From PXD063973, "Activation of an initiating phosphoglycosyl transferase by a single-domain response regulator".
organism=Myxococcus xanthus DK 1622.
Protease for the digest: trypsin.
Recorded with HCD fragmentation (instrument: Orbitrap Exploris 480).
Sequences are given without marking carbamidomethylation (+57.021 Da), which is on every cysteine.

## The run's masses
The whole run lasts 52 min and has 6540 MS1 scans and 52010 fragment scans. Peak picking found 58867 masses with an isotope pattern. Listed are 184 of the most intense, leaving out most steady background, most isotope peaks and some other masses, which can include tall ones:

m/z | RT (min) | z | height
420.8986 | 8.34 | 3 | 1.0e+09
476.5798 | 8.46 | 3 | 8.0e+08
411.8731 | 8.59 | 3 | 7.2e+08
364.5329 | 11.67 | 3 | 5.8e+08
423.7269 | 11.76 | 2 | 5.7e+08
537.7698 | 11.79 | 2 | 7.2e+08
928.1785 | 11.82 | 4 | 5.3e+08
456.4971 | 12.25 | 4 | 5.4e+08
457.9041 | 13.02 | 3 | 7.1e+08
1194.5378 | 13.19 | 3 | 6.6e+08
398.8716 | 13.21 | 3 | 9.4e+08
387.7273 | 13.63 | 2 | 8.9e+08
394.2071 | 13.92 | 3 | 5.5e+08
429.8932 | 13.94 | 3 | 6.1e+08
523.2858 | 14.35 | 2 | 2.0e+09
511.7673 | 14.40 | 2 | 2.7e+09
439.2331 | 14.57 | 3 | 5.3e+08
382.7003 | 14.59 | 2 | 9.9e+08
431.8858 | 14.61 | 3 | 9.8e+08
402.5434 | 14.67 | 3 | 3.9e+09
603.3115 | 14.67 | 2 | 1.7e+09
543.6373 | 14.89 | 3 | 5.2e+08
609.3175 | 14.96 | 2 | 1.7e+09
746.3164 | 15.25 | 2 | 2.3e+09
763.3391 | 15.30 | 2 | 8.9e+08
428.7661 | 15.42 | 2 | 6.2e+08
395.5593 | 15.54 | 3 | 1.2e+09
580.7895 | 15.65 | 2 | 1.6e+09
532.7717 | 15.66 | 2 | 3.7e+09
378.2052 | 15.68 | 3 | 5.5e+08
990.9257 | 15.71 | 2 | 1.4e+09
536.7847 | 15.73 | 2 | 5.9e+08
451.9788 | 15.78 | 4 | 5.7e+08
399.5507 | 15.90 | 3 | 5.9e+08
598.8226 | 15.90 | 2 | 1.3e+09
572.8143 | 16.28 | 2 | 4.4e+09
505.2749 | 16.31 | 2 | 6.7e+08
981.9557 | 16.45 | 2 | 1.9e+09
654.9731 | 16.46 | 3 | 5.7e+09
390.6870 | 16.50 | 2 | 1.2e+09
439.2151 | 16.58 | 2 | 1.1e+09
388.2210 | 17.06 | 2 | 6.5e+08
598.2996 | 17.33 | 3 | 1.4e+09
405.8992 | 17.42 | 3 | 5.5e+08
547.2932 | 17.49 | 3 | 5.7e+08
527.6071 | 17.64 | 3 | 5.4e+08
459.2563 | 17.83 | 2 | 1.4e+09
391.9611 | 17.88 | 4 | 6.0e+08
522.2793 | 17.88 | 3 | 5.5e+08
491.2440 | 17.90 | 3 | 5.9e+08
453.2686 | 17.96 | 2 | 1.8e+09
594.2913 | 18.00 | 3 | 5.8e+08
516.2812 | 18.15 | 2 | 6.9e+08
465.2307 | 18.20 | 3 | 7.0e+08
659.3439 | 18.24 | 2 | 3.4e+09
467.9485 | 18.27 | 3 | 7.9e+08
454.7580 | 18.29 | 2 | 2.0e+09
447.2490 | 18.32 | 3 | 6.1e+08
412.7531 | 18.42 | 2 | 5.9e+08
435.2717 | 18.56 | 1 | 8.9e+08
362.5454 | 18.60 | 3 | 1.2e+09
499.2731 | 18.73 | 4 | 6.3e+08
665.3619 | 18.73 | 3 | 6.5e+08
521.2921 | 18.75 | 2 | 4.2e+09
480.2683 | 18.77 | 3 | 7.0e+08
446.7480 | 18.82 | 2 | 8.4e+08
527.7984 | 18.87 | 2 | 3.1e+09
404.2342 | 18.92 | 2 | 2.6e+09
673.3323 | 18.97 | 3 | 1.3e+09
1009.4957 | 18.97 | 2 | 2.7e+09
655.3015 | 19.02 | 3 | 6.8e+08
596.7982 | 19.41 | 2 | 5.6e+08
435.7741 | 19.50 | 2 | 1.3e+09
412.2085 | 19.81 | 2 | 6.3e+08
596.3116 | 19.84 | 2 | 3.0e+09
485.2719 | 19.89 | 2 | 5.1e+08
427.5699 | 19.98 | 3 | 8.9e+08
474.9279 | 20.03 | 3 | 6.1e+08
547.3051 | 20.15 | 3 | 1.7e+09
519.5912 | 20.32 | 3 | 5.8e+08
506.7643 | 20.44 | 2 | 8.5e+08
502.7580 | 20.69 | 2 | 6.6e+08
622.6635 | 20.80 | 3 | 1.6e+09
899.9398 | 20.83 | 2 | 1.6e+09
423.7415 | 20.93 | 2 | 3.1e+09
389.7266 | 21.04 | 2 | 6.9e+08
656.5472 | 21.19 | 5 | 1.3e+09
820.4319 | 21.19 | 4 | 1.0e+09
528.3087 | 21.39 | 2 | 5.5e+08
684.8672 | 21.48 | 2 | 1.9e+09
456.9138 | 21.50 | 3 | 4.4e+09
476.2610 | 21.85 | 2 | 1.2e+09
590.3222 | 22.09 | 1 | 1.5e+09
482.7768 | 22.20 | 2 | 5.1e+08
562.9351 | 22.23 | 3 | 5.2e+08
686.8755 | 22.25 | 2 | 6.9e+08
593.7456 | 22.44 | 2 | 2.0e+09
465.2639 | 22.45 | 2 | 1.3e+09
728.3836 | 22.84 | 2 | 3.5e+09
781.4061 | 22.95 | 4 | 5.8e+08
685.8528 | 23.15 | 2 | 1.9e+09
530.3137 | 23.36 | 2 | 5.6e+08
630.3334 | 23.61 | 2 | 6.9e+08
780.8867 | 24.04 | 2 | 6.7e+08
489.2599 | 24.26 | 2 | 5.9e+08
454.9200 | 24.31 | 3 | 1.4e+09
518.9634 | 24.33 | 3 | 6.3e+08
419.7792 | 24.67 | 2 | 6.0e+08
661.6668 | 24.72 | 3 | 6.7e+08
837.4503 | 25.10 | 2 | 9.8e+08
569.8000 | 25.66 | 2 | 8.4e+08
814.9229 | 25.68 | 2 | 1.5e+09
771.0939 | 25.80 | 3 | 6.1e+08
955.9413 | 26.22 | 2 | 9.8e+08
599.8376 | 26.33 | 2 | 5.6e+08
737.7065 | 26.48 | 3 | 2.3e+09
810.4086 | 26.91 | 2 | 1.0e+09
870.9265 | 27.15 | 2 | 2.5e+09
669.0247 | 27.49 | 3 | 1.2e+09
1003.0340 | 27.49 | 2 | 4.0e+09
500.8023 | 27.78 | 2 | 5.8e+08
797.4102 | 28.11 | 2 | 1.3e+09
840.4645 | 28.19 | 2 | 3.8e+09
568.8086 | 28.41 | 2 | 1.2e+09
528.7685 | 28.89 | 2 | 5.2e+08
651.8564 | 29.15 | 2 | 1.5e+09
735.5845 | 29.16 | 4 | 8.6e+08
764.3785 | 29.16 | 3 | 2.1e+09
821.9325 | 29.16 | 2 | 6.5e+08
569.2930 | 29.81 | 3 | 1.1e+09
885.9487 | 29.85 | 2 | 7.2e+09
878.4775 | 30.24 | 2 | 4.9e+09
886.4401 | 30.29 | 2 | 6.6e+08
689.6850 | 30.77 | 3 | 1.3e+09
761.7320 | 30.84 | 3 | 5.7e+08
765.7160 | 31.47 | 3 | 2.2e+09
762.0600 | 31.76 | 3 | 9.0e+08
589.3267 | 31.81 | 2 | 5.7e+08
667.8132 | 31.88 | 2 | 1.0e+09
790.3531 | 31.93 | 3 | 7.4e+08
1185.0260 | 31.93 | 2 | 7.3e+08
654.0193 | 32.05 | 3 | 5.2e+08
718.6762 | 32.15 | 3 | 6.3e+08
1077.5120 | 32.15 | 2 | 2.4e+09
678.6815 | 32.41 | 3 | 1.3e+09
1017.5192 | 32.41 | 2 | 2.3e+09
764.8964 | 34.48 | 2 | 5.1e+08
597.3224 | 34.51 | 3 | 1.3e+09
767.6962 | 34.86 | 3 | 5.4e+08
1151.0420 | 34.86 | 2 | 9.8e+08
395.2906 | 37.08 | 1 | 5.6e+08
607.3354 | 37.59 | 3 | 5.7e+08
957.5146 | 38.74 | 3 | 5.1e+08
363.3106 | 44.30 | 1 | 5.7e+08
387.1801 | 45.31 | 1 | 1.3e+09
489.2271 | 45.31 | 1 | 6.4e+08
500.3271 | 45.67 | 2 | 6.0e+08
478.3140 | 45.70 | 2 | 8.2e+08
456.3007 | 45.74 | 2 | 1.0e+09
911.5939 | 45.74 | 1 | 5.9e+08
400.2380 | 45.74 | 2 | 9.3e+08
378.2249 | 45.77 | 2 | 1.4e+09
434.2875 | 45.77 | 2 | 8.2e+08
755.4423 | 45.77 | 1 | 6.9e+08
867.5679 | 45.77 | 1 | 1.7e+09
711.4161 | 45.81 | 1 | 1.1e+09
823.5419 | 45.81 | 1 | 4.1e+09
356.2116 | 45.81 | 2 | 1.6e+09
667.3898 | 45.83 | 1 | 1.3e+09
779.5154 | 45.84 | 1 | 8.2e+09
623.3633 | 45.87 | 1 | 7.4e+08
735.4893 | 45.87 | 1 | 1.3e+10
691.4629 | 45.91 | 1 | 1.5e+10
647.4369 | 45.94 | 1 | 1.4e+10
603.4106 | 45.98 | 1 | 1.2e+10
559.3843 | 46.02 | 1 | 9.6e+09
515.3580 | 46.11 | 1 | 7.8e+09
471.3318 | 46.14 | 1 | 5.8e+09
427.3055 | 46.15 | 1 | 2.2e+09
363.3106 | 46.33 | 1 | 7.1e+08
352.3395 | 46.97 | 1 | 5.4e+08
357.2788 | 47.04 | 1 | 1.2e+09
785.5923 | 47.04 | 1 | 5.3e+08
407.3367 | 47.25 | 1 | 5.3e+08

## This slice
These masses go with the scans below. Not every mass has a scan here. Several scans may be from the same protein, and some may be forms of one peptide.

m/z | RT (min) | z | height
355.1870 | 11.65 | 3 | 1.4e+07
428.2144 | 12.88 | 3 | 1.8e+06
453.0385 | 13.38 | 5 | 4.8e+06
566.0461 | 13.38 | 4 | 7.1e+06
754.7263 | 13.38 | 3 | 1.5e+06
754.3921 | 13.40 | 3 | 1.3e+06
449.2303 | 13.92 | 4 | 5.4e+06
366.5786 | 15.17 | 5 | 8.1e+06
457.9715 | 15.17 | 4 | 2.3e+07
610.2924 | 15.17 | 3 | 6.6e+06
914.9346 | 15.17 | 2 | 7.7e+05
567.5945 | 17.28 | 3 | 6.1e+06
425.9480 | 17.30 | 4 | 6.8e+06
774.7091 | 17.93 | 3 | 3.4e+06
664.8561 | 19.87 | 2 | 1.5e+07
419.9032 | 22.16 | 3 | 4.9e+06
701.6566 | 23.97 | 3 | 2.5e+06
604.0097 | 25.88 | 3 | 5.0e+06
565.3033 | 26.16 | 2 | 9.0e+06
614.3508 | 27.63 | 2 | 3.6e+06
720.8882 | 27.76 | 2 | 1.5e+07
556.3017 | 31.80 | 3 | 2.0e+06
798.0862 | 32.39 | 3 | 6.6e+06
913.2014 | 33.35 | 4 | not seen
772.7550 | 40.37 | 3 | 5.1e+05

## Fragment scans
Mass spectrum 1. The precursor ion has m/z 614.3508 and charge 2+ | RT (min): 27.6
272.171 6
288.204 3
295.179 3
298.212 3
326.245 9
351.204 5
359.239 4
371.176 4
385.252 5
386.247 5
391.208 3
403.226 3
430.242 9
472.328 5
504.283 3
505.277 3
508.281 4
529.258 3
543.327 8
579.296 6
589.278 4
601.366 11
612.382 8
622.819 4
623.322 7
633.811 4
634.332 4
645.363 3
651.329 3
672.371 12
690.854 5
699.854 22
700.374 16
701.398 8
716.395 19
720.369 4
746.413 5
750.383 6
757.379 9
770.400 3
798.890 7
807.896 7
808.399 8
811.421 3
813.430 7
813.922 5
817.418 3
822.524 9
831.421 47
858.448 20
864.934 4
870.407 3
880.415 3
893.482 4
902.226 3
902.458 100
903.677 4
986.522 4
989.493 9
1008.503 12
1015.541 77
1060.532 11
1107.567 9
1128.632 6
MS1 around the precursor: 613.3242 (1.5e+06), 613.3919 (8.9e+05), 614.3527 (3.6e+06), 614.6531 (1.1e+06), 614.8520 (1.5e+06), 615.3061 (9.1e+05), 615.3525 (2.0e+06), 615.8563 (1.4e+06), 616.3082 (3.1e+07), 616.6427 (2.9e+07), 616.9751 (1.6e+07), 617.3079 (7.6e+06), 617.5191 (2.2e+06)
Best hit: VLIADDELLAR
Confidence in the match: confident, 99%
Source protein: Response regulator (HNV28_13260, A0A7Y4II75)
What each peak is: 298.212 (int LIA); 326.245 (b3); 359.239 (y3); 472.328 (y4); 508.281 (y9 2+); 601.366 (y5); 716.395 (y6); 831.421 (y7); 902.458 (y8); 1015.541 (y9); 1128.632 (y10)

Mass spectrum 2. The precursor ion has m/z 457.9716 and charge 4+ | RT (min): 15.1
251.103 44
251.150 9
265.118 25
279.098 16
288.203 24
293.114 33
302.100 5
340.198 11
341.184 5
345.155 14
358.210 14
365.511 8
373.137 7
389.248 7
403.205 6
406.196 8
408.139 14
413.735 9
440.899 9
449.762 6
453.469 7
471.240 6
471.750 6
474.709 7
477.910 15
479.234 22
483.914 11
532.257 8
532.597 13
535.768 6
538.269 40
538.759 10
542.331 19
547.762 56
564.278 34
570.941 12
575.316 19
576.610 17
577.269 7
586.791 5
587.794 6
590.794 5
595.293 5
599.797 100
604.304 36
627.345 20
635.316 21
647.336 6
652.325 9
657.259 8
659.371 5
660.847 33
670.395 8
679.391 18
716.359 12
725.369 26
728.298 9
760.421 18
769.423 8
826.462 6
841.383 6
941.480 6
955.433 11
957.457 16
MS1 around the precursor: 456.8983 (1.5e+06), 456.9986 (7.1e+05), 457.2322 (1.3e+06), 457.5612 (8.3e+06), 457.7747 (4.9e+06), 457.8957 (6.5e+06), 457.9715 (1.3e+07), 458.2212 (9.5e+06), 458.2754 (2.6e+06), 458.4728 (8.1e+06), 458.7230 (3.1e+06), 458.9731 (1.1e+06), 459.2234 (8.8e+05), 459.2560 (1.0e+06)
Best hit: TDYEILHGMGHGEGGKK
Confidence in the match: confident, 99%
Source protein: Uncharacterized protein (MXAN_5626, Q1D0Q8)
What each peak is: 365.511 (y11 3+); 389.248 (y4); 403.205 (y12 3+); 406.196 (int YEI); 408.139 (int DYE); 440.899 (y13 3+); 453.469 (prec-H2O 4+); 479.234 (y10 2+); 483.914 (y14 3+); 538.269 (y15 3+); 538.759 (y11-H2O 2+); 547.762 (y11 2+); 575.316 (y6); 576.610 (y16 3+); 604.304 (y12 2+); 660.847 (y13 2+); 716.359 (y14-H2O 2+); 725.369 (y14 2+); 957.457 (y10)
Probably mixed in: TAAGEDFHAINPK, 3+, precursor 457.56. Ions: 358.210 (y3); 542.331 (y5); 679.391 (y6); 826.462 (y7); 941.480 (y8)

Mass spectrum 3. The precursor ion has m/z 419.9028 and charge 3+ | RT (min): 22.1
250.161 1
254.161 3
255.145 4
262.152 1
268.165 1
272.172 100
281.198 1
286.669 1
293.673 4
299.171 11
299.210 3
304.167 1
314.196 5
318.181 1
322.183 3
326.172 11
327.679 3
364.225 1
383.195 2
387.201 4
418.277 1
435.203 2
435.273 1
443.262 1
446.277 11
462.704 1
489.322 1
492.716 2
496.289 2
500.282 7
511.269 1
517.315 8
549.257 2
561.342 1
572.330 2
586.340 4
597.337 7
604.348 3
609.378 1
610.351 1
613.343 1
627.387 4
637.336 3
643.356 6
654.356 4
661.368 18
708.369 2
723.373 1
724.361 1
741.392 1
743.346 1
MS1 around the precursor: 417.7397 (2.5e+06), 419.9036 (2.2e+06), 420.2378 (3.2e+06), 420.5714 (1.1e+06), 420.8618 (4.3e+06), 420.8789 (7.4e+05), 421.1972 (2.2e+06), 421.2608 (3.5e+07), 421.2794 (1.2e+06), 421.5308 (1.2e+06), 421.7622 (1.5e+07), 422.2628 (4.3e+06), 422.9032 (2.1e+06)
Best hit: KGIFASGPLDPR
Confidence in the match: confident, 99%
Source protein: Uncharacterized protein (MXAN_5626, Q1D0Q8)
What each peak is: 254.161 (y2-H2O); 255.145 (y2-NH3); 268.165 (int GPL); 272.172 (y2); 281.198 (b3-H2O); 293.673 (b6-H2O 2+); 299.171 (y5 2+); 299.210 (b3); 318.181 (int GIF); 322.183 (b7-H2O 2+); 326.172 (int PLD); 327.679 (y6 2+); 383.195 (int GPLD); 387.201 (y3); 446.277 (b4); 489.322 (a5); 500.282 (y4); 517.315 (b5); 586.340 (b6-H2O); 597.337 (y5); 604.348 (b6); 637.336 (y6-NH3); 643.356 (b7-H2O); 654.356 (y6); 661.368 (b7); 723.373 (y7-H2O); 724.361 (y7-NH3); 741.392 (y7)

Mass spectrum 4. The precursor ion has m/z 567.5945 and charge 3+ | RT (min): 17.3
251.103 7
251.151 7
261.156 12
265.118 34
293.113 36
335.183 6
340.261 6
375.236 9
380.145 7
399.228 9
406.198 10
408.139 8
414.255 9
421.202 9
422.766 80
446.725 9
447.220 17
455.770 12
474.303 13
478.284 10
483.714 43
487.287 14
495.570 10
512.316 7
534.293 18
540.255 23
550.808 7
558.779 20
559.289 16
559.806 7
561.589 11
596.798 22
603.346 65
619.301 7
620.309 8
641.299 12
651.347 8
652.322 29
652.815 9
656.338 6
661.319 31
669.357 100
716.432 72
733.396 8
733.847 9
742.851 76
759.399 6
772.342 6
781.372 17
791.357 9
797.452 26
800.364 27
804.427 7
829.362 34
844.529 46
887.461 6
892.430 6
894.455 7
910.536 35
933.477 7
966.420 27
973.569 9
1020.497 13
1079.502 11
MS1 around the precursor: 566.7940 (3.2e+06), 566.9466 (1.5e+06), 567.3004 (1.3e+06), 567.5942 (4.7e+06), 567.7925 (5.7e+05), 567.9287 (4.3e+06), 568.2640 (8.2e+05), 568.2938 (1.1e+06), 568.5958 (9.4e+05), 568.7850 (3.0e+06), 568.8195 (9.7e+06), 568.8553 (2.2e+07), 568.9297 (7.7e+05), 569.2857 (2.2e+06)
Compared with scan 2, this peptide measures about 128.10 Da lighter. Moved by the same mass, divided by the ion's charge: scan 2's y4 to 261.156 (y3 here), y6 to 447.220 (y5 here), y10 to 829.362 (y9 here), y11 2+ to 483.714 (y10 2+ here), y12 2+ to 540.255 (y11 2+ here).
Best hit: TDYEILHGMGHGEGGK
Confidence in the match: confident, 99%
Source protein: Uncharacterized protein (MXAN_5626, Q1D0Q8)
What each peak is: 261.156 (y3); 380.145 (b3); 406.198 (int YEI); 408.139 (int DYE); 447.220 (y5); 483.714 (y10 2+); 495.570 (y14 3+); 540.255 (y11 2+); 561.589 (prec-H2O 3+); 596.798 (y12 2+); 641.299 (y7); 661.319 (y13 2+); 733.847 (y14-H2O 2+); 742.851 (y14 2+); 772.342 (y8); 791.357 (y15-H2O 2+); 800.364 (y15 2+); 829.362 (y9); 966.420 (y10); 1079.502 (y11)

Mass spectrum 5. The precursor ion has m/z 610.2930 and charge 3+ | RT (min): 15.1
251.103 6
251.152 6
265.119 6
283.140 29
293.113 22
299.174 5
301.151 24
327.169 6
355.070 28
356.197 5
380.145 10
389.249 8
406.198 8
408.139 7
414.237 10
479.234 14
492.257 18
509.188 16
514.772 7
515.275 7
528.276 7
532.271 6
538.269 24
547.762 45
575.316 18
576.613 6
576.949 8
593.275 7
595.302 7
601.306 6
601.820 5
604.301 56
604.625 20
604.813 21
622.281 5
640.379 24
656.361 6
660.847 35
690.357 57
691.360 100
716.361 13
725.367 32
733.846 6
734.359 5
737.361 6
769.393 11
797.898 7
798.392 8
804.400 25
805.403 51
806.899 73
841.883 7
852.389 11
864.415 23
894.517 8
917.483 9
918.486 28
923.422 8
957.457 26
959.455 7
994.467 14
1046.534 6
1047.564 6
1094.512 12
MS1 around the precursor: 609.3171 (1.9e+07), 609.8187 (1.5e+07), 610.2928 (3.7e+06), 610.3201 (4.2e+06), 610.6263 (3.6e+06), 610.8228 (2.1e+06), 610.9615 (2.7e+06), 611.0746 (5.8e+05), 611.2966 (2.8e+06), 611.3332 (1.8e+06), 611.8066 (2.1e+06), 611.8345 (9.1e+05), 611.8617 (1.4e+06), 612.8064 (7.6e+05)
The same neutral mass as scan 2, in a different charge state and at about the same time. Recurring here: scan 2's y10, y10 2+, y11 2+, y12 2+, y13 2+, y14 2+, y15 3+ and y16 3+.
Best hit: TDYEILHGMGHGEGGKK
Confidence in the match: confident, 99%
Source protein: Uncharacterized protein (MXAN_5626, Q1D0Q8)
What each peak is: 251.152 (int LH); 265.119 (int YE-CO); 293.113 (int YE); 380.145 (b3); 389.249 (y4); 406.198 (int YEI); 408.139 (int DYE); 479.234 (y10 2+); 509.188 (b4); 538.269 (y15 3+); 547.762 (y11 2+); 575.316 (y6); 576.613 (y16 3+); 576.949 (y16 3+ M+1); 595.302 (y12-H2O 2+); 604.301 (y12 2+); 660.847 (y13 2+); 716.361 (y14-H2O 2+); 725.367 (y14 2+); 769.393 (y8); 797.898 (y15-H2O 2+); 798.392 (y15-NH3 2+); 806.899 (y15 2+); 841.883 (b16 2+); 864.415 (y16 2+); 957.457 (y10); 1094.512 (y11)
Probably mixed in: ATQLNPTPGYR, 2+, precursor 609.32. Ions: 301.151 (b3); 414.237 (b4); 492.257 (y4); 528.276 (b5); 690.357 (y6); 804.400 (y7); 917.483 (y8)

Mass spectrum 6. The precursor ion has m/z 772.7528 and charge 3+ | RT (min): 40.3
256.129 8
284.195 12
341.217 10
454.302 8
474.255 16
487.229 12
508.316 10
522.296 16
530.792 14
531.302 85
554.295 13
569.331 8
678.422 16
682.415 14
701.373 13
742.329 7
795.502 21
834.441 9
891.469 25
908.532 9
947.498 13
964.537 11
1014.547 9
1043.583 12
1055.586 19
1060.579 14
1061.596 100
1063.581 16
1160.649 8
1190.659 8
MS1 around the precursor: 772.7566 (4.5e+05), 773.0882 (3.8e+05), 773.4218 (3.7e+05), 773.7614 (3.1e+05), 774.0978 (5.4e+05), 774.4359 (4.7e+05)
Best hit: ILGVALDLMEAEPGTQAVFITK
Confidence in the match: fairly confident, 90%
Source protein: PhoH family protein (MXAN_3188, Q1D7I4)
What each peak is: 256.129 (int PGT); 284.195 (b3); 341.217 (int LGVA); 454.302 (b5); 474.255 (y9-NH3 2+); 508.316 (y4); 522.296 (y10-H2O 2+); 531.302 (y10 2+); 554.295 (int PGTQAV); 678.422 (y6); 682.415 (b7); 795.502 (b8); 908.532 (b9-H2O); 964.537 (y9); 1043.583 (y10-H2O); 1055.586 (b10); 1061.596 (y10); 1190.659 (y11)

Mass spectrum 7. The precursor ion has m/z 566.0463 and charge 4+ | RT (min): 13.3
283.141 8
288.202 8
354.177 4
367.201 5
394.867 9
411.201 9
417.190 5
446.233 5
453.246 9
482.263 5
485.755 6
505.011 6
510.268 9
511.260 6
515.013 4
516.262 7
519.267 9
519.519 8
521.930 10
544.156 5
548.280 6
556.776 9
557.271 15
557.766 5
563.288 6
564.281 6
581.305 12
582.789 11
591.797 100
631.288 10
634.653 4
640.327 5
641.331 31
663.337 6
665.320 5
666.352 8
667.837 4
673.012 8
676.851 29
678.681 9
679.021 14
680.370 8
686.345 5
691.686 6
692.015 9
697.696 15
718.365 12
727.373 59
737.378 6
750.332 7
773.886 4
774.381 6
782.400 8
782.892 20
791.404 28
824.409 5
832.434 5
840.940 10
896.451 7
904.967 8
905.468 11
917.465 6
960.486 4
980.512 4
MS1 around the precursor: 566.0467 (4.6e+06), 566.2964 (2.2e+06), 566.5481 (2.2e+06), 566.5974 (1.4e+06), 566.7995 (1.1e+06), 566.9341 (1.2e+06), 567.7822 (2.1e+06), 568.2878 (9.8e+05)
Best hit: GLGPQQVQTAVPDRDKGEHTK
Confidence in the match: confident, 99%
Source protein: Uncharacterized protein (MXAN_5626, Q1D0Q8)
What each peak is: 283.141 (int GPQ); 354.177 (int PQQ); 394.867 (y10 3+); 411.201 (int GPQQ); 453.246 (b5); 485.755 (y8 2+); 564.281 (b6-NH3); 581.305 (b6); 582.789 (y10-H2O 2+); 591.797 (y10 2+); 641.331 (y11 2+); 676.851 (y12 2+); 678.681 (y18 3+); 679.021 (y18 3+ M+1); 680.370 (b7); 697.696 (y19 3+); 718.365 (y13-H2O 2+); 727.373 (y13 2+); 782.400 (y14-H2O 2+); 782.892 (y14-NH3 2+); 791.404 (y14 2+); 840.940 (y15 2+); 896.451 (y16-NH3 2+); 904.967 (y16 2+); 905.468 (y16 2+ M+1); 960.486 (y17-NH3 2+); 980.512 (b10)
Probably mixed in: RMEVDQDSATPTYGK, 3+, precursor 566.60. Ions: 367.201 (y3); 417.190 (b3); 516.262 (b4); 631.288 (b5)

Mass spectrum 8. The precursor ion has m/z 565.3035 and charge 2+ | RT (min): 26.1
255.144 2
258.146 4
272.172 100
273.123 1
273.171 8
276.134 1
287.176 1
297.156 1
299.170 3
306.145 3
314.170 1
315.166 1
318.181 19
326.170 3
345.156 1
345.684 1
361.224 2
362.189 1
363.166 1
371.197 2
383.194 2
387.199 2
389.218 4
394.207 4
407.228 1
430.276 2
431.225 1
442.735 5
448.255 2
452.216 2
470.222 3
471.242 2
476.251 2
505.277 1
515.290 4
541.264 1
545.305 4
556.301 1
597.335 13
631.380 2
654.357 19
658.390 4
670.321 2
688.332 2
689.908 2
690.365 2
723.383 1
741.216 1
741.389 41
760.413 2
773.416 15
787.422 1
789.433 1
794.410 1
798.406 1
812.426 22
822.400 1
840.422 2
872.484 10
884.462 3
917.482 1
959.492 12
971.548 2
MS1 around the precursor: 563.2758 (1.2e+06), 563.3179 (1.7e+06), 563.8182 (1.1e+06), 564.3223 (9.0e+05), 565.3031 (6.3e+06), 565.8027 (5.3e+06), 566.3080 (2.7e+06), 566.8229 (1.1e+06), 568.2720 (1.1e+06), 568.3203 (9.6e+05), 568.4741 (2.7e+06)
Against scan 3, this peptide measures about 128.09 Da lighter. The peaks in common include that scan's y2, y3, y5, y5 2+, y6 and y7. Shifted by that mass: that scan's b4 to 318.181 (b3 here), b5 to 389.218 (b4 here), b6 to 476.251 (b5 here).
Best hit: GIFASGPLDPR
Confidence in the match: confident, 99%
Source protein: Uncharacterized protein (MXAN_5626, Q1D0Q8)
What each peak is: 255.144 (y2-NH3); 272.172 (y2); 299.170 (y5 2+); 306.145 (int FAS); 318.181 (b3); 326.170 (int PLD); 361.224 (a4); 362.189 (y7-H2O 2+); 363.166 (int FASG); 371.197 (y7 2+); 383.194 (int GPLD); 387.199 (y3); 389.218 (b4); 448.255 (a5); 471.242 (y9-H2O 2+); 476.251 (b5); 556.301 (prec-H2O 2+); 597.335 (y5); 654.357 (y6); 723.383 (y7-H2O); 741.389 (y7); 794.410 (y8-H2O); 812.426 (y8); 840.422 (b9-H2O); 959.492 (y9)

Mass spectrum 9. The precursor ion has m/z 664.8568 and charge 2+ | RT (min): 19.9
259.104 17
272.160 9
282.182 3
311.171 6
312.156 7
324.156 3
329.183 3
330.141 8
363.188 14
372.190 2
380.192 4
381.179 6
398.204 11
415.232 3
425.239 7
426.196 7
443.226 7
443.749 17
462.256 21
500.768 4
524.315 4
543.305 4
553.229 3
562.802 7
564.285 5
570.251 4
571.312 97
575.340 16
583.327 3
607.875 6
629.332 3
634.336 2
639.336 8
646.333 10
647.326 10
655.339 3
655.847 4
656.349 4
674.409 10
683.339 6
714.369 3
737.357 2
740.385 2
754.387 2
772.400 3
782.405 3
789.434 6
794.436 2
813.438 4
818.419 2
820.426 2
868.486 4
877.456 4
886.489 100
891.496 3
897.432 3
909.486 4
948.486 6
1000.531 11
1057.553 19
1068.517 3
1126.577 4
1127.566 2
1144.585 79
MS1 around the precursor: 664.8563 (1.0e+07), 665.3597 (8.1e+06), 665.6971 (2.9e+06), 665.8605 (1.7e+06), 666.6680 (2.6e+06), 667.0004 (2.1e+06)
Best hit: AISGNPDVIVDTK
Confidence in the match: confident, 99%
Source protein: Uncharacterized protein (MXAN_5626, Q1D0Q8)
What each peak is: 259.104 (int SGN); 272.160 (b3); 311.171 (b4-H2O); 312.156 (int PDV); 329.183 (b4); 363.188 (y3); 372.190 (int ISGN); 415.232 (a5); 425.239 (int PDVI); 426.196 (b5-NH3); 443.226 (b5); 443.749 (y8 2+); 462.256 (y4); 500.768 (y9 2+); 564.285 (y11-NH3 2+); 575.340 (y5); 629.332 (y12 2+); 639.336 (int PDVIVD); 655.847 (prec-H2O 2+); 656.349 (prec-NH3 2+); 674.409 (y6); 789.434 (y7); 868.486 (y8-H2O); 886.489 (y8); 1000.531 (y9); 1057.553 (y10); 1126.577 (y11-H2O); 1127.566 (y11-NH3); 1144.585 (y11)

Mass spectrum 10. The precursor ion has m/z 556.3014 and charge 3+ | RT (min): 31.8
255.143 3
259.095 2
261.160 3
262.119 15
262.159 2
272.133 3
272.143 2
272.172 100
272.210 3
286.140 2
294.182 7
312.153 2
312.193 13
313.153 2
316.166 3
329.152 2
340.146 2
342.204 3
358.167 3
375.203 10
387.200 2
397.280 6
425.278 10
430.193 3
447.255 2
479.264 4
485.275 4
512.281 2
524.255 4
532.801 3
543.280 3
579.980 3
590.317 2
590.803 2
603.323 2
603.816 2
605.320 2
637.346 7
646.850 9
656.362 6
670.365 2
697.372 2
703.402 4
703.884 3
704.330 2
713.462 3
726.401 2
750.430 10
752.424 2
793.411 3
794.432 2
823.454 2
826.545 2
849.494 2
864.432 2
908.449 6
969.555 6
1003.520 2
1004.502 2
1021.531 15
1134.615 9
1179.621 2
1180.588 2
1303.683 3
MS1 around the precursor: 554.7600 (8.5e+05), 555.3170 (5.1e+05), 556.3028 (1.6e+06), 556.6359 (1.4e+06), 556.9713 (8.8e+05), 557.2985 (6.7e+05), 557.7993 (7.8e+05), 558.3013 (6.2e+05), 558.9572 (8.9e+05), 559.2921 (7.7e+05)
Best hit: NFILDTNVLLHDPR
Confidence in the match: confident, 99%
Source protein: PhoH family protein (MXAN_3188, Q1D7I4)
What each peak is: 255.143 (y2-NH3); 261.160 (int FI); 262.119 (b2); 272.172 (y2); 342.204 (int ILD); 375.203 (b3); 387.200 (y3); 430.193 (int DTNV); 479.264 (int LLHD); 524.255 (y4); 532.801 (y9 2+); 590.317 (y10 2+); 603.323 (b5); 637.346 (y5); 646.850 (y11 2+); 703.402 (y12 2+); 750.430 (y6); 849.494 (y7); 1179.621 (y10)

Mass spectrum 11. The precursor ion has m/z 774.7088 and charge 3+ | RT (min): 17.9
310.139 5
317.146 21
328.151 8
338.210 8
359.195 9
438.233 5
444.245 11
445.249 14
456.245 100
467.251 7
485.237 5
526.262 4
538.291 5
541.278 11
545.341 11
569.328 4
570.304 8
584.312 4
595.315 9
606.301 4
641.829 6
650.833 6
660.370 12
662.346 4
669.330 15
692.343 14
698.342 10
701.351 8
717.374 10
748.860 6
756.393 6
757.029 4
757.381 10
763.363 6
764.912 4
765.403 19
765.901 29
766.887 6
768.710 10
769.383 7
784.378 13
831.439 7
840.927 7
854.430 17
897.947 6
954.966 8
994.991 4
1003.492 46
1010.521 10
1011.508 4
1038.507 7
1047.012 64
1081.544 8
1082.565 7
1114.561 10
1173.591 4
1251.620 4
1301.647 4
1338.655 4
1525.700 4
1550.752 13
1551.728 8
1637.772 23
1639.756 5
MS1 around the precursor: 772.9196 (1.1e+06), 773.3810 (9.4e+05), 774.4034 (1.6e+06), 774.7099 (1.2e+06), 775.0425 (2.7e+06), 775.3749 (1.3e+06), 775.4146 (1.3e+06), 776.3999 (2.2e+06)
Best hit: TQSPNNLASASHGANTAMIPPDK
Confidence in the match: confident, 99%
Source protein: Uncharacterized protein (MXAN_5626, Q1D0Q8)
What each peak is: 310.139 (int PPD); 317.146 (b3); 359.195 (y3); 438.233 (y4-H2O); 456.245 (y4); 485.237 (y9-NH3 2+); 569.328 (y5); 669.330 (y20 3+); 698.342 (y21 3+); 748.860 (y15 2+); 768.710 (prec-H2O 3+); 784.378 (y16 2+); 840.927 (y17 2+); 897.947 (y18 2+); 954.966 (y19 2+); 994.991 (y20-NH3 2+); 1003.492 (y20 2+); 1038.507 (y21-NH3 2+); 1047.012 (y21 2+); 1114.561 (y11); 1251.620 (y12); 1338.655 (y13); 1550.752 (y16-NH3); 1551.728 (b16)

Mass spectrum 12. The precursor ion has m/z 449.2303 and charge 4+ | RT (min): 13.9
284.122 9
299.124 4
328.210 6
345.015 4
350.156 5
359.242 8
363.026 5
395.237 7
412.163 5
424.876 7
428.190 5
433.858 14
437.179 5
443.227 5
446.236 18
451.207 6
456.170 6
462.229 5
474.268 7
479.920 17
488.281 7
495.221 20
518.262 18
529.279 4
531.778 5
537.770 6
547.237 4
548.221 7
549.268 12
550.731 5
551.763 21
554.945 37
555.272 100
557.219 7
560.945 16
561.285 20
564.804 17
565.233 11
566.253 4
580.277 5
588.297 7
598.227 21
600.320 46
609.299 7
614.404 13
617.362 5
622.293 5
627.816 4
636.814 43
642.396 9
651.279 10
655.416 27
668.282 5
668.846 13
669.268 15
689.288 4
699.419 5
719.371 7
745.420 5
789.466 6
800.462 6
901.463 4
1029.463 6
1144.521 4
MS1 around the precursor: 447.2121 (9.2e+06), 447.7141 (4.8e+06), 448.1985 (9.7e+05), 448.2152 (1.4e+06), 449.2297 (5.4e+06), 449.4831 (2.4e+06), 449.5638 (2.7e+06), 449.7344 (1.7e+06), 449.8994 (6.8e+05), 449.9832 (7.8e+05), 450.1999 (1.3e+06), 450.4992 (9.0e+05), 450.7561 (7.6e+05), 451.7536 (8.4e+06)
Best hit: LQDTHAARPANMEALR
Confidence in the match: confident, 99%
Source protein: Uncharacterized protein (MXAN_5626, Q1D0Q8)
What each peak is: 359.242 (y3); 446.236 (y12 3+); 479.920 (y13 3+); 488.281 (y4); 518.262 (y14 3+); 529.279 (y9 2+); 560.945 (y15 3+); 564.804 (y10 2+); 588.297 (b11 2+); 600.320 (y11 2+); 668.846 (y12 2+); 719.371 (y13 2+); 901.463 (y8)

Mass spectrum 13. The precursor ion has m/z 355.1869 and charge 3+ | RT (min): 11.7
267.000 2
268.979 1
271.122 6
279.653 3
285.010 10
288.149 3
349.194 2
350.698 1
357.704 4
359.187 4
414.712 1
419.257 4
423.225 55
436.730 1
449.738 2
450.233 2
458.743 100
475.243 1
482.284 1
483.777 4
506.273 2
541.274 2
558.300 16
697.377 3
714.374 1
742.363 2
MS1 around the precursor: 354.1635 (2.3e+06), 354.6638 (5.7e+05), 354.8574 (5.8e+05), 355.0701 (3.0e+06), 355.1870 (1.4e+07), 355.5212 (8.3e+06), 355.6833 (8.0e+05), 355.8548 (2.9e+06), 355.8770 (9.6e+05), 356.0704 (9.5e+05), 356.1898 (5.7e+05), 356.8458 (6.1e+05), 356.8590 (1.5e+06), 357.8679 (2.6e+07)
Best hit: FAMRPGTQR
Confidence in the match: confident, 99%
Source protein: Uncharacterized protein (MXAN_5626, Q1D0Q8)
What each peak is: 279.653 (y5 2+); 288.149 (int MR); 349.194 (y6-NH3 2+); 357.704 (y6 2+); 359.187 (int AMR); 414.712 (y7-NH3 2+); 423.225 (y7 2+); 449.738 (y8-H2O 2+); 450.233 (y8-NH3 2+); 458.743 (y8 2+); 541.274 (y5-NH3); 558.300 (y5); 697.377 (y6-NH3)

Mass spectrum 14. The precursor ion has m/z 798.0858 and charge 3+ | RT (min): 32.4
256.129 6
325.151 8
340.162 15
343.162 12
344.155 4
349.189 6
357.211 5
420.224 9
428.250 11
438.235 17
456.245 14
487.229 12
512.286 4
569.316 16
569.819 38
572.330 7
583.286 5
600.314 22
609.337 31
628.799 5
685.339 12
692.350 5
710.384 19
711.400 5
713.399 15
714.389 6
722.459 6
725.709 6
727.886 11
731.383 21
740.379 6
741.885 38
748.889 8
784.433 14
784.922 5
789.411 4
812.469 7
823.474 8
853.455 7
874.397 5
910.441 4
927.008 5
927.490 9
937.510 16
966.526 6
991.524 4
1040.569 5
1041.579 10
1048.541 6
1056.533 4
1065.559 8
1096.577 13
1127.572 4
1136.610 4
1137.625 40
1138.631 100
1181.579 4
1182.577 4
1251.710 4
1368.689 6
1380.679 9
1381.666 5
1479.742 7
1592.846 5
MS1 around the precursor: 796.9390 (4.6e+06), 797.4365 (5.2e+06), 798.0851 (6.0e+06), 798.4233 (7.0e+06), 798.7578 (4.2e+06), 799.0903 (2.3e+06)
Best hit: SLPNQFIIVDEAQNLTPHEVK
Confidence in the match: confident, 99%
Source protein: PhoH family protein (MXAN_3188, Q1D7I4)
What each peak is: 340.162 (int PNQ); 357.211 (y3-H2O); 487.229 (int PNQF); 512.286 (y4); 600.314 (int PNQFI); 609.337 (y5); 710.384 (y6); 713.399 (int PNQFII); 731.383 (y13-H2O 2+); 740.379 (y13 2+); 823.474 (y7); 853.455 (y15 2+); 927.008 (y16 2+); 937.510 (y8); 1048.541 (y9-NH3); 1065.559 (y9); 1096.577 (y19 2+); 1136.610 (y10); 1380.679 (y12); 1479.742 (y13); 1592.846 (y14)

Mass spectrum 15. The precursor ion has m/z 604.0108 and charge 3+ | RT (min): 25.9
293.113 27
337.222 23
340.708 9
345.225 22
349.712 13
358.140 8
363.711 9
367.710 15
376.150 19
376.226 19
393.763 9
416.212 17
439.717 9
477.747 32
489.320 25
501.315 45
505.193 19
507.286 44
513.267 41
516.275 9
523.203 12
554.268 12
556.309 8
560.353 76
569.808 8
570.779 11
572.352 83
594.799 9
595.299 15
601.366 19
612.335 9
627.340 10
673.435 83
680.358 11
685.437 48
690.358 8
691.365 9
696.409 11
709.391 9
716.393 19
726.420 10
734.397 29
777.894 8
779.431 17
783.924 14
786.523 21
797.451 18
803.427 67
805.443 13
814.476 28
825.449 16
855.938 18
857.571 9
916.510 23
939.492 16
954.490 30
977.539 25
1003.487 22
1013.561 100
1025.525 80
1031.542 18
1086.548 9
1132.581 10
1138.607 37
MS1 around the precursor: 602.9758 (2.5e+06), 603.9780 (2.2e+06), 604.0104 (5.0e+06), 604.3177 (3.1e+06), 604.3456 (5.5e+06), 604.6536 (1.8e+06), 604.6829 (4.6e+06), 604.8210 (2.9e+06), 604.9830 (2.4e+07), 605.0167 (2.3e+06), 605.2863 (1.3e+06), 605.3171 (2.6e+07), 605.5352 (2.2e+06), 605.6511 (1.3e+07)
Best hit: QLKEQVAPLSDAELLR
Confidence in the match: fairly confident, 90%
Source protein: Uncharacterized protein (MXAN_5626, Q1D0Q8)
What each peak is: 363.711 (b6 2+); 507.286 (y9 2+); 601.366 (y5); 627.340 (b5); 709.391 (b6-NH3); 716.393 (y6); 726.420 (b6); 797.451 (b7); 803.427 (y7); 916.510 (y8); 1013.561 (y9)
Probably mixed in: ETYEIAGVLGR, 2+, precursor 604.32. Ions: 345.225 (y3); 501.315 (y5); 523.203 (b4); 572.352 (y6); 685.437 (y7); 814.476 (y8); 977.539 (y9)

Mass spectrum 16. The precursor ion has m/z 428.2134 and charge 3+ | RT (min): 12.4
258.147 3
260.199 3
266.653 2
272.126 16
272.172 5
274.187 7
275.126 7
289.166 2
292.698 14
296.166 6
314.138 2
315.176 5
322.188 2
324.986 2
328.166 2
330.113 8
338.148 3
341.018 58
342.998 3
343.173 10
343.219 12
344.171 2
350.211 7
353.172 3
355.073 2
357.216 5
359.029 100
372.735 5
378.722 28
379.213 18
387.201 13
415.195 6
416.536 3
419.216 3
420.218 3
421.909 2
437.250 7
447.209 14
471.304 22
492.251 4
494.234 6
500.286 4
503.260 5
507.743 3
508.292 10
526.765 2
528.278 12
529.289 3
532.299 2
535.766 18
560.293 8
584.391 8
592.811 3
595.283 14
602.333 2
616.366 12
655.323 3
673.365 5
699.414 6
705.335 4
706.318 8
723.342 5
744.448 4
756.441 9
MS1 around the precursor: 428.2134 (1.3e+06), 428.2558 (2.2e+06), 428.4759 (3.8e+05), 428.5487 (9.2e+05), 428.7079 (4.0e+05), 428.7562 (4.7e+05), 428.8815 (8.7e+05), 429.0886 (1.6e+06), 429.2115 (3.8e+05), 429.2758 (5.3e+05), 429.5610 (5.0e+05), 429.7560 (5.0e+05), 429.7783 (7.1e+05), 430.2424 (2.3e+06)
Best hit: unassigned

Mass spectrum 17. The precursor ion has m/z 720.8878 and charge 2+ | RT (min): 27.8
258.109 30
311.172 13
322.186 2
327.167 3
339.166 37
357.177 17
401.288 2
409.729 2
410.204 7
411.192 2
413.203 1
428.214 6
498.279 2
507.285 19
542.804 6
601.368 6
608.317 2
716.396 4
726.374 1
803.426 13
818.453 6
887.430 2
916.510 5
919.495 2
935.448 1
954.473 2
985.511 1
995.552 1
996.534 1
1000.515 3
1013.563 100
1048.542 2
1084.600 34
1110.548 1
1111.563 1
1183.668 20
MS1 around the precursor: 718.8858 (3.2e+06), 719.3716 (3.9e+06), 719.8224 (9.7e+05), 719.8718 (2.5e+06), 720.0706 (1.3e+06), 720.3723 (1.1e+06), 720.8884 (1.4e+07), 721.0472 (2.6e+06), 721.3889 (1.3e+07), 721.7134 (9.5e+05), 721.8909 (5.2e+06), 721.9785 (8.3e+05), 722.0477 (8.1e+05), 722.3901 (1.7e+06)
Compared with scan 15, the neutral mass is about 369.25 Da lighter. Recurring here: scan 15's y5, y6, y7, y8, y9 and y9 2+. Moved by the same mass: that scan's b6 to 357.177 (b3 here).
Best hit: EQVAPLSDAELLR
Confidence in the match: confident, 99%
Source protein: Uncharacterized protein (MXAN_5626, Q1D0Q8)
What each peak is: 258.109 (b2); 339.166 (b3-H2O); 357.177 (b3); 401.288 (y3); 410.204 (b4-H2O); 411.192 (b4-NH3); 413.203 (int PLSD); 428.214 (b4); 498.279 (y9-H2O 2+); 507.285 (y9 2+); 542.804 (y10 2+); 601.368 (y5); 716.396 (y6); 803.426 (y7); 916.510 (y8); 995.552 (y9-H2O); 996.534 (y9-NH3); 1013.563 (y9); 1084.600 (y10); 1183.668 (y11)
Probably mixed in: GLM[Oxidation]AKPSGEIIETPITANFR, 3+, precursor 721.05. Ions: 322.186 (y2); 608.317 (y5); 818.453 (y7); 887.430 (b9); 919.495 (y8); 1000.515 (b10); 1048.542 (y9)

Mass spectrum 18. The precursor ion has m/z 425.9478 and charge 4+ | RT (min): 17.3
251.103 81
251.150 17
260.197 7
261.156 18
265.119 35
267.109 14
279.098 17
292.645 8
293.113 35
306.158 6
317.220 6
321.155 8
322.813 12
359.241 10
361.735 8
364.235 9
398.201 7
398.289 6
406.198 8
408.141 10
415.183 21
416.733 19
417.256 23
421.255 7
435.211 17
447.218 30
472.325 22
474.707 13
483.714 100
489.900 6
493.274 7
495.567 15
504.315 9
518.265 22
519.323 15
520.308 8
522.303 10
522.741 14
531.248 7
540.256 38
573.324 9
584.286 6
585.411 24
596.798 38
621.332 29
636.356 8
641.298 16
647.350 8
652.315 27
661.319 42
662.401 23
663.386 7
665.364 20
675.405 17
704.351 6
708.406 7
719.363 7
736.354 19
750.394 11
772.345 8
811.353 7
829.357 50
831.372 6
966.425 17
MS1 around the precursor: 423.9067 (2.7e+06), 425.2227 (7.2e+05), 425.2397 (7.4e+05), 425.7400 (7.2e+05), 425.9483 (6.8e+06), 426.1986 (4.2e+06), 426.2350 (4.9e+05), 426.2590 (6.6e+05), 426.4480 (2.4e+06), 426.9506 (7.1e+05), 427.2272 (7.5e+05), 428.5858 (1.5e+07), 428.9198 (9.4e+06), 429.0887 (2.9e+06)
The same neutral mass as scan 4, in a different charge state and at about the same time. Recurring here: that scan's y8, y9, y10, y10 2+, y11 2+, y12 2+, y13 2+ and y14 3+.
Best hit: TDYEILHGMGHGEGGK
Confidence in the match: confident, 99%
Source protein: Uncharacterized protein (MXAN_5626, Q1D0Q8)
What each peak is: 251.103 (int DY-CO); 251.150 (int LH); 261.156 (y3); 265.119 (int YE-CO); 279.098 (int DY); 292.645 (y6 2+); 293.113 (int YE); 321.155 (y7 2+); 322.813 (y10 3+); 364.235 (int ILH); 398.201 (y12 3+); 406.198 (int YEI); 408.141 (int DYE); 415.183 (y9 2+); 421.255 (int ILHG); 447.218 (y5); 474.707 (y10-H2O 2+); 483.714 (y10 2+); 493.274 (int EILH); 495.567 (y14 3+); 531.248 (y11-H2O 2+); 540.256 (y11 2+); 584.286 (y6); 596.798 (y12 2+); 641.298 (y7); 652.315 (y13-H2O 2+); 661.319 (y13 2+); 772.345 (y8); 811.353 (y9-H2O); 829.357 (y9); 966.425 (y10)

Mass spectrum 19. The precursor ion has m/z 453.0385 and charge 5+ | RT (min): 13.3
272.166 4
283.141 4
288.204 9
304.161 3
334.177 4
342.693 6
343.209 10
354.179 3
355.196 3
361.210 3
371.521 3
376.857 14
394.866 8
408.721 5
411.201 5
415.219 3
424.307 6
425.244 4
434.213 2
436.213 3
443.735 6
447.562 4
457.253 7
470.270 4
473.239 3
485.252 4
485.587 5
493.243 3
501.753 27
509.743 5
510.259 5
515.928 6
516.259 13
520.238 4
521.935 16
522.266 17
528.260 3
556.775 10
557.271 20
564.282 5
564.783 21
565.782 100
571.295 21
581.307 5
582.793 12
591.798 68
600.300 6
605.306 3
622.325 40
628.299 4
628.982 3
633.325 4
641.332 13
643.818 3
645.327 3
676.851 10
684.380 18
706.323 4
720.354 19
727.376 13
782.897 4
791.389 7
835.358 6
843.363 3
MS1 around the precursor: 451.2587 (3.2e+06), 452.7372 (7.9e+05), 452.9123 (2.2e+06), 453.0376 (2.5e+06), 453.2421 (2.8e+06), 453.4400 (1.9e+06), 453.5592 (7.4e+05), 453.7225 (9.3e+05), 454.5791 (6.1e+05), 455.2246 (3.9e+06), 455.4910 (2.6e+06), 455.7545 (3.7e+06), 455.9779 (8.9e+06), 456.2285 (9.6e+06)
Same neutral mass as scan 7, in a different charge state and at about the same time. The peaks in common include scan 7's b6, y10 2+, y10 3+, y11 2+, y12 2+ and y13 2+.
Best hit: GLGPQQVQTAVPDRDKGEHTK
Confidence in the match: fairly confident, 90%
Source protein: Uncharacterized protein (MXAN_5626, Q1D0Q8)
What each peak is: 283.141 (int GPQ); 354.179 (int PQQ); 394.866 (y10 3+); 411.201 (int GPQQ); 457.253 (int RDKG); 485.252 (y13 3+); 485.587 (y13 3+ M+1); 564.282 (b6-NH3); 581.307 (b6); 582.793 (y10-H2O 2+); 591.798 (y10 2+); 641.332 (y11 2+); 676.851 (y12 2+); 727.376 (y13 2+); 782.897 (y14-NH3 2+)

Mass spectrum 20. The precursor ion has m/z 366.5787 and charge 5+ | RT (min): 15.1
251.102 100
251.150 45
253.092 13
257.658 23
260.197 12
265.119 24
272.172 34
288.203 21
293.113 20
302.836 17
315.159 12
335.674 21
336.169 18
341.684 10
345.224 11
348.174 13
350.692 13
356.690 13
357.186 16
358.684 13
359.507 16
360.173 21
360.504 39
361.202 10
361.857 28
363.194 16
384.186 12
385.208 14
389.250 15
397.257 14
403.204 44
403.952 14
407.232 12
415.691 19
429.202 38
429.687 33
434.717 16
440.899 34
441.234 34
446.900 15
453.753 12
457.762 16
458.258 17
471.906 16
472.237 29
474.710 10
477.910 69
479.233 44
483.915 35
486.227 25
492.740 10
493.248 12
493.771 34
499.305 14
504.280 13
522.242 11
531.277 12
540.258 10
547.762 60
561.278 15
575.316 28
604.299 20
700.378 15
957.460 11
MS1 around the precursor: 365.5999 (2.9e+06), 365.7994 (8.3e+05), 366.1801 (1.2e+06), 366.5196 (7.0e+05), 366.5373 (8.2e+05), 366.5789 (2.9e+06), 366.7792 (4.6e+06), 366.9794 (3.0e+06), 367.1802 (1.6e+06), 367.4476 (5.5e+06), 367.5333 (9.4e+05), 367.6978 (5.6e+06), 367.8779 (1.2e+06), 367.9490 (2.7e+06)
Same neutral mass as scan 5, in a different charge state and at about the same time. Recurring here: scan 5's y4, y6, y10, y10 2+, y11 2+ and y12 2+.
Best hit: TDYEILHGMGHGEGGKK
Confidence in the match: confident, 99%
Source protein: Uncharacterized protein (MXAN_5626, Q1D0Q8)
What each peak is: 348.174 (y7-NH3 2+); 356.690 (y7 2+); 389.250 (y4); 403.204 (y12 3+); 440.899 (y13 3+); 441.234 (y13 3+ M+1); 479.233 (y10 2+); 483.915 (y14 3+); 547.762 (y11 2+); 575.316 (y6); 604.299 (y12 2+); 957.460 (y10)

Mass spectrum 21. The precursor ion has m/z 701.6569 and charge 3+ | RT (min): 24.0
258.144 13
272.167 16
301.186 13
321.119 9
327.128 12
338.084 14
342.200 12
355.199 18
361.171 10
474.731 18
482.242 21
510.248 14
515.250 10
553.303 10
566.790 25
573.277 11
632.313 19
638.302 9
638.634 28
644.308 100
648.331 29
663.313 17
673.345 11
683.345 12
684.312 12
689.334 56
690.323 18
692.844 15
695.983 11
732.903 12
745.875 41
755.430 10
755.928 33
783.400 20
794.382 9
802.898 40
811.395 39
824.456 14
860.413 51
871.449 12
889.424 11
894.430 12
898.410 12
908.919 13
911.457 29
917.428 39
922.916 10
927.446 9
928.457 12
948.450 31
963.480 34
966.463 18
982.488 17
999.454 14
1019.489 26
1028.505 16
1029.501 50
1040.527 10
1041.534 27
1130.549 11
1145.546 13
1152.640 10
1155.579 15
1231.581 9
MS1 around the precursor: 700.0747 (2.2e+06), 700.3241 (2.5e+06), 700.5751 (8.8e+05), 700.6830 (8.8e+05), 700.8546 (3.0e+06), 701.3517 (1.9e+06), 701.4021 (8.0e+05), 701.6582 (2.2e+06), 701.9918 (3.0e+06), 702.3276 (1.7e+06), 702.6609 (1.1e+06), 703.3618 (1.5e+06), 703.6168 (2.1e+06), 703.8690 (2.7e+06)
Best hit: DGPNDNLNMLAHYGSQAASK
Confidence in the match: confident, 99%
Source protein: Uncharacterized protein (MXAN_5626, Q1D0Q8)
What each peak is: 327.128 (int PND); 474.731 (y9 2+); 510.248 (y10 2+); 566.790 (y11 2+); 632.313 (y12 2+); 644.308 (y18 3+); 648.331 (y7); 663.313 (y19 3+); 689.334 (y13 2+); 695.983 (prec-NH3 3+); 745.875 (y14 2+); 802.898 (y15 2+); 811.395 (y8); 860.413 (y16 2+); 908.919 (y17-NH3 2+); 917.428 (y17 2+); 948.450 (y9); 1019.489 (y10)

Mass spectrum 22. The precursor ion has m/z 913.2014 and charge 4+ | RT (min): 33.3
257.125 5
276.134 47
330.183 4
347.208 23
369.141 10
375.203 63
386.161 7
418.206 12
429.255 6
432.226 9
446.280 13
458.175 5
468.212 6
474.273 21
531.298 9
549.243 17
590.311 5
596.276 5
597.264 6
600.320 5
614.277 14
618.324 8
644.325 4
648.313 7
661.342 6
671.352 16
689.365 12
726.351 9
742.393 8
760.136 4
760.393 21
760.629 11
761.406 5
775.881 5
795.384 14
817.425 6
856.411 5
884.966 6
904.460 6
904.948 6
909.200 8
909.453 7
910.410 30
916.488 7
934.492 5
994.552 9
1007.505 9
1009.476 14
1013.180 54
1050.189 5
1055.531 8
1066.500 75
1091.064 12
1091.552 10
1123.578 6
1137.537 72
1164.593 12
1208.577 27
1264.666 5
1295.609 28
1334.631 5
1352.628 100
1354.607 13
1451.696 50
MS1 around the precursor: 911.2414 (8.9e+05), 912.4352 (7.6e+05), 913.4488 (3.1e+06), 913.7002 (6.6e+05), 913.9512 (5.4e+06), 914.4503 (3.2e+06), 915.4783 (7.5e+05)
Best hit: [Gln->pyro-Glu]-QGAEVELPDAESLFANQVVLLKDETNPSHTAMGR
Confidence in the match: fairly confident, 90%
Source protein: a variant or close relative of PhoH family protein (MXAN_3188, Q1D7I4)
What each peak is: 369.141 (b4); 468.212 (b5); 590.311 (y16 3+); 597.264 (b6); 856.411 (y8); 884.966 (y16 2+); 934.492 (y17 2+); 1055.531 (y19 2+); 1091.064 (y20 2+); 1164.593 (y21 2+); 1264.666 (y23 2+); 1451.696 (b14-H2O)
Probably mixed in: GAFVVGSAAGVDFVMGDAR, 2+, precursor 913.44. Ions: 276.134 (b3); 375.203 (b4); 418.206 (y4); 474.273 (b5); 531.298 (b6); 618.324 (b7); 648.313 (y6); 689.365 (b8); 795.384 (y7); 817.425 (b10); 910.410 (y8); 916.488 (b11); 1009.476 (y9); 1066.500 (y10); 1137.537 (y11); 1208.577 (y12); 1295.609 (y13); 1352.628 (y14)

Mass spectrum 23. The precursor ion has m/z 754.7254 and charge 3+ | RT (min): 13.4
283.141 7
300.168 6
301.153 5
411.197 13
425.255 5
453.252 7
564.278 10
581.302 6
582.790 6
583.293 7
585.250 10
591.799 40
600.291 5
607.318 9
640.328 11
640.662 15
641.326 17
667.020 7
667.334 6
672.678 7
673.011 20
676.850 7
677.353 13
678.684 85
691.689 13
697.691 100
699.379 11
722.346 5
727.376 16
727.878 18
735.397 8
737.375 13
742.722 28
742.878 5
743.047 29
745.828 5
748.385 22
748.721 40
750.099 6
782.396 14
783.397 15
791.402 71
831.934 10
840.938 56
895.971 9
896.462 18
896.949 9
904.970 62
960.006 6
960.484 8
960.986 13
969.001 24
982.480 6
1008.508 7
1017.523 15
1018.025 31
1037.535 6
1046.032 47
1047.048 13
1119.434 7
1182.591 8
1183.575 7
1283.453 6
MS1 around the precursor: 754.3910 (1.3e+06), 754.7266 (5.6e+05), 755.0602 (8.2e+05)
Best hit: GLGPQQVQTAVPDRDKGEHTK picked at isotope +1
Confidence in the match: confident, 99%
Source protein: Uncharacterized protein (MXAN_5626, Q1D0Q8)
What each peak is: 283.141 (int GPQ); 301.153 (int QTA); 411.197 (int GPQQ); 453.252 (b5); 564.278 (b6-NH3); 581.302 (b6); 582.790 (y10-H2O 2+); 583.293 (y10-NH3 2+); 591.799 (y10 2+); 641.326 (y11 2+); 676.850 (y12 2+); 677.353 (y12 2+ M+1); 678.684 (y18 3+); 697.691 (y19 3+); 699.379 (y6); 727.376 (y13 2+); 727.878 (y13 2+ M+1); 748.385 (prec-H2O 3+); 748.721 (prec-NH3 3+); 782.396 (y14-H2O 2+); 791.402 (y14 2+); 831.934 (y15-H2O 2+); 840.938 (y15 2+); 895.971 (y16-H2O 2+); 896.462 (y16-NH3 2+); 904.970 (y16 2+); 960.484 (y17-NH3 2+); 960.986 (y17-NH3 2+ M+1); 969.001 (y17 2+); 1008.508 (y18-H2O 2+); 1017.523 (y18 2+); 1018.025 (y18 2+ M+1); 1037.535 (y19-NH3 2+); 1046.032 (y19 2+); 1182.591 (y10)

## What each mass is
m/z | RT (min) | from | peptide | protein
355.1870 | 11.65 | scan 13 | FAMRPGTQR | Uncharacterized protein (Q1D0Q8)
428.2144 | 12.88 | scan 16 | no label | -
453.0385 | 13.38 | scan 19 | GLGPQQVQTAVPDRDKGEHTK | Uncharacterized protein (Q1D0Q8)
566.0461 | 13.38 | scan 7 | GLGPQQVQTAVPDRDKGEHTK | Uncharacterized protein (Q1D0Q8)
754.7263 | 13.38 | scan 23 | GLGPQQVQTAVPDRDKGEHTK picked at isotope +1 | Uncharacterized protein (Q1D0Q8)
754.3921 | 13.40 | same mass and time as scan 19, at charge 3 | GLGPQQVQTAVPDRDKGEHTK | Uncharacterized protein (Q1D0Q8)
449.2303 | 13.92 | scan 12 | LQDTHAARPANMEALR | Uncharacterized protein (Q1D0Q8)
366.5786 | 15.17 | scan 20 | TDYEILHGMGHGEGGKK | Uncharacterized protein (Q1D0Q8)
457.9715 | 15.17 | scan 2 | TDYEILHGMGHGEGGKK | Uncharacterized protein (Q1D0Q8)
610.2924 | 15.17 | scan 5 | TDYEILHGMGHGEGGKK | Uncharacterized protein (Q1D0Q8)
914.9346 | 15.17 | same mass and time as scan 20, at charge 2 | TDYEILHGMGHGEGGKK | Uncharacterized protein (Q1D0Q8)
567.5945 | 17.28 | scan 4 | TDYEILHGMGHGEGGK | Uncharacterized protein (Q1D0Q8)
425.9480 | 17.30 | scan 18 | TDYEILHGMGHGEGGK | Uncharacterized protein (Q1D0Q8)
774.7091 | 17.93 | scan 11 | TQSPNNLASASHGANTAMIPPDK | Uncharacterized protein (Q1D0Q8)
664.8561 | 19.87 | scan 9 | AISGNPDVIVDTK | Uncharacterized protein (Q1D0Q8)
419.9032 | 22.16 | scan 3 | KGIFASGPLDPR | Uncharacterized protein (Q1D0Q8)
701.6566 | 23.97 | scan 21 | DGPNDNLNMLAHYGSQAASK | Uncharacterized protein (Q1D0Q8)
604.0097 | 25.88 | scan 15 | QLKEQVAPLSDAELLR | Uncharacterized protein (Q1D0Q8)
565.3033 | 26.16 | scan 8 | GIFASGPLDPR | Uncharacterized protein (Q1D0Q8)
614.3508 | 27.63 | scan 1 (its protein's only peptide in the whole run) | VLIADDELLAR | Response regulator (A0A7Y4II75) (rests on one peptide)
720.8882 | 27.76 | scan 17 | EQVAPLSDAELLR | Uncharacterized protein (Q1D0Q8)
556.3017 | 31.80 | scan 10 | NFILDTNVLLHDPR | PhoH family protein (Q1D7I4)
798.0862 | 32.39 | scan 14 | SLPNQFIIVDEAQNLTPHEVK | PhoH family protein (Q1D7I4)
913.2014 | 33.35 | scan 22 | [Gln->pyro-Glu]-QGAEVELPDAESLFANQVVLLKDETNPSHTAMGR | a variant or close relative of PhoH family protein (Q1D7I4)
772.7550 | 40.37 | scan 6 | ILGVALDLMEAEPGTQAVFITK | PhoH family protein (Q1D7I4)

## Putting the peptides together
- Scans 2, 3, 4, 5, 7, 8, 9, 11, 12, 13, 15, 17, 18, 19, 20, 21 and 23: 12 peptides of Uncharacterized protein (MXAN_5626, Q1D0Q8). These scans cover residues 132-147, 151-203, 229-290 and 327-342 of its 361 residues.
- Scans 6, 10, 14 and 22: 4 peptides of PhoH family protein (MXAN_3188, Q1D7I4) or of its close relatives.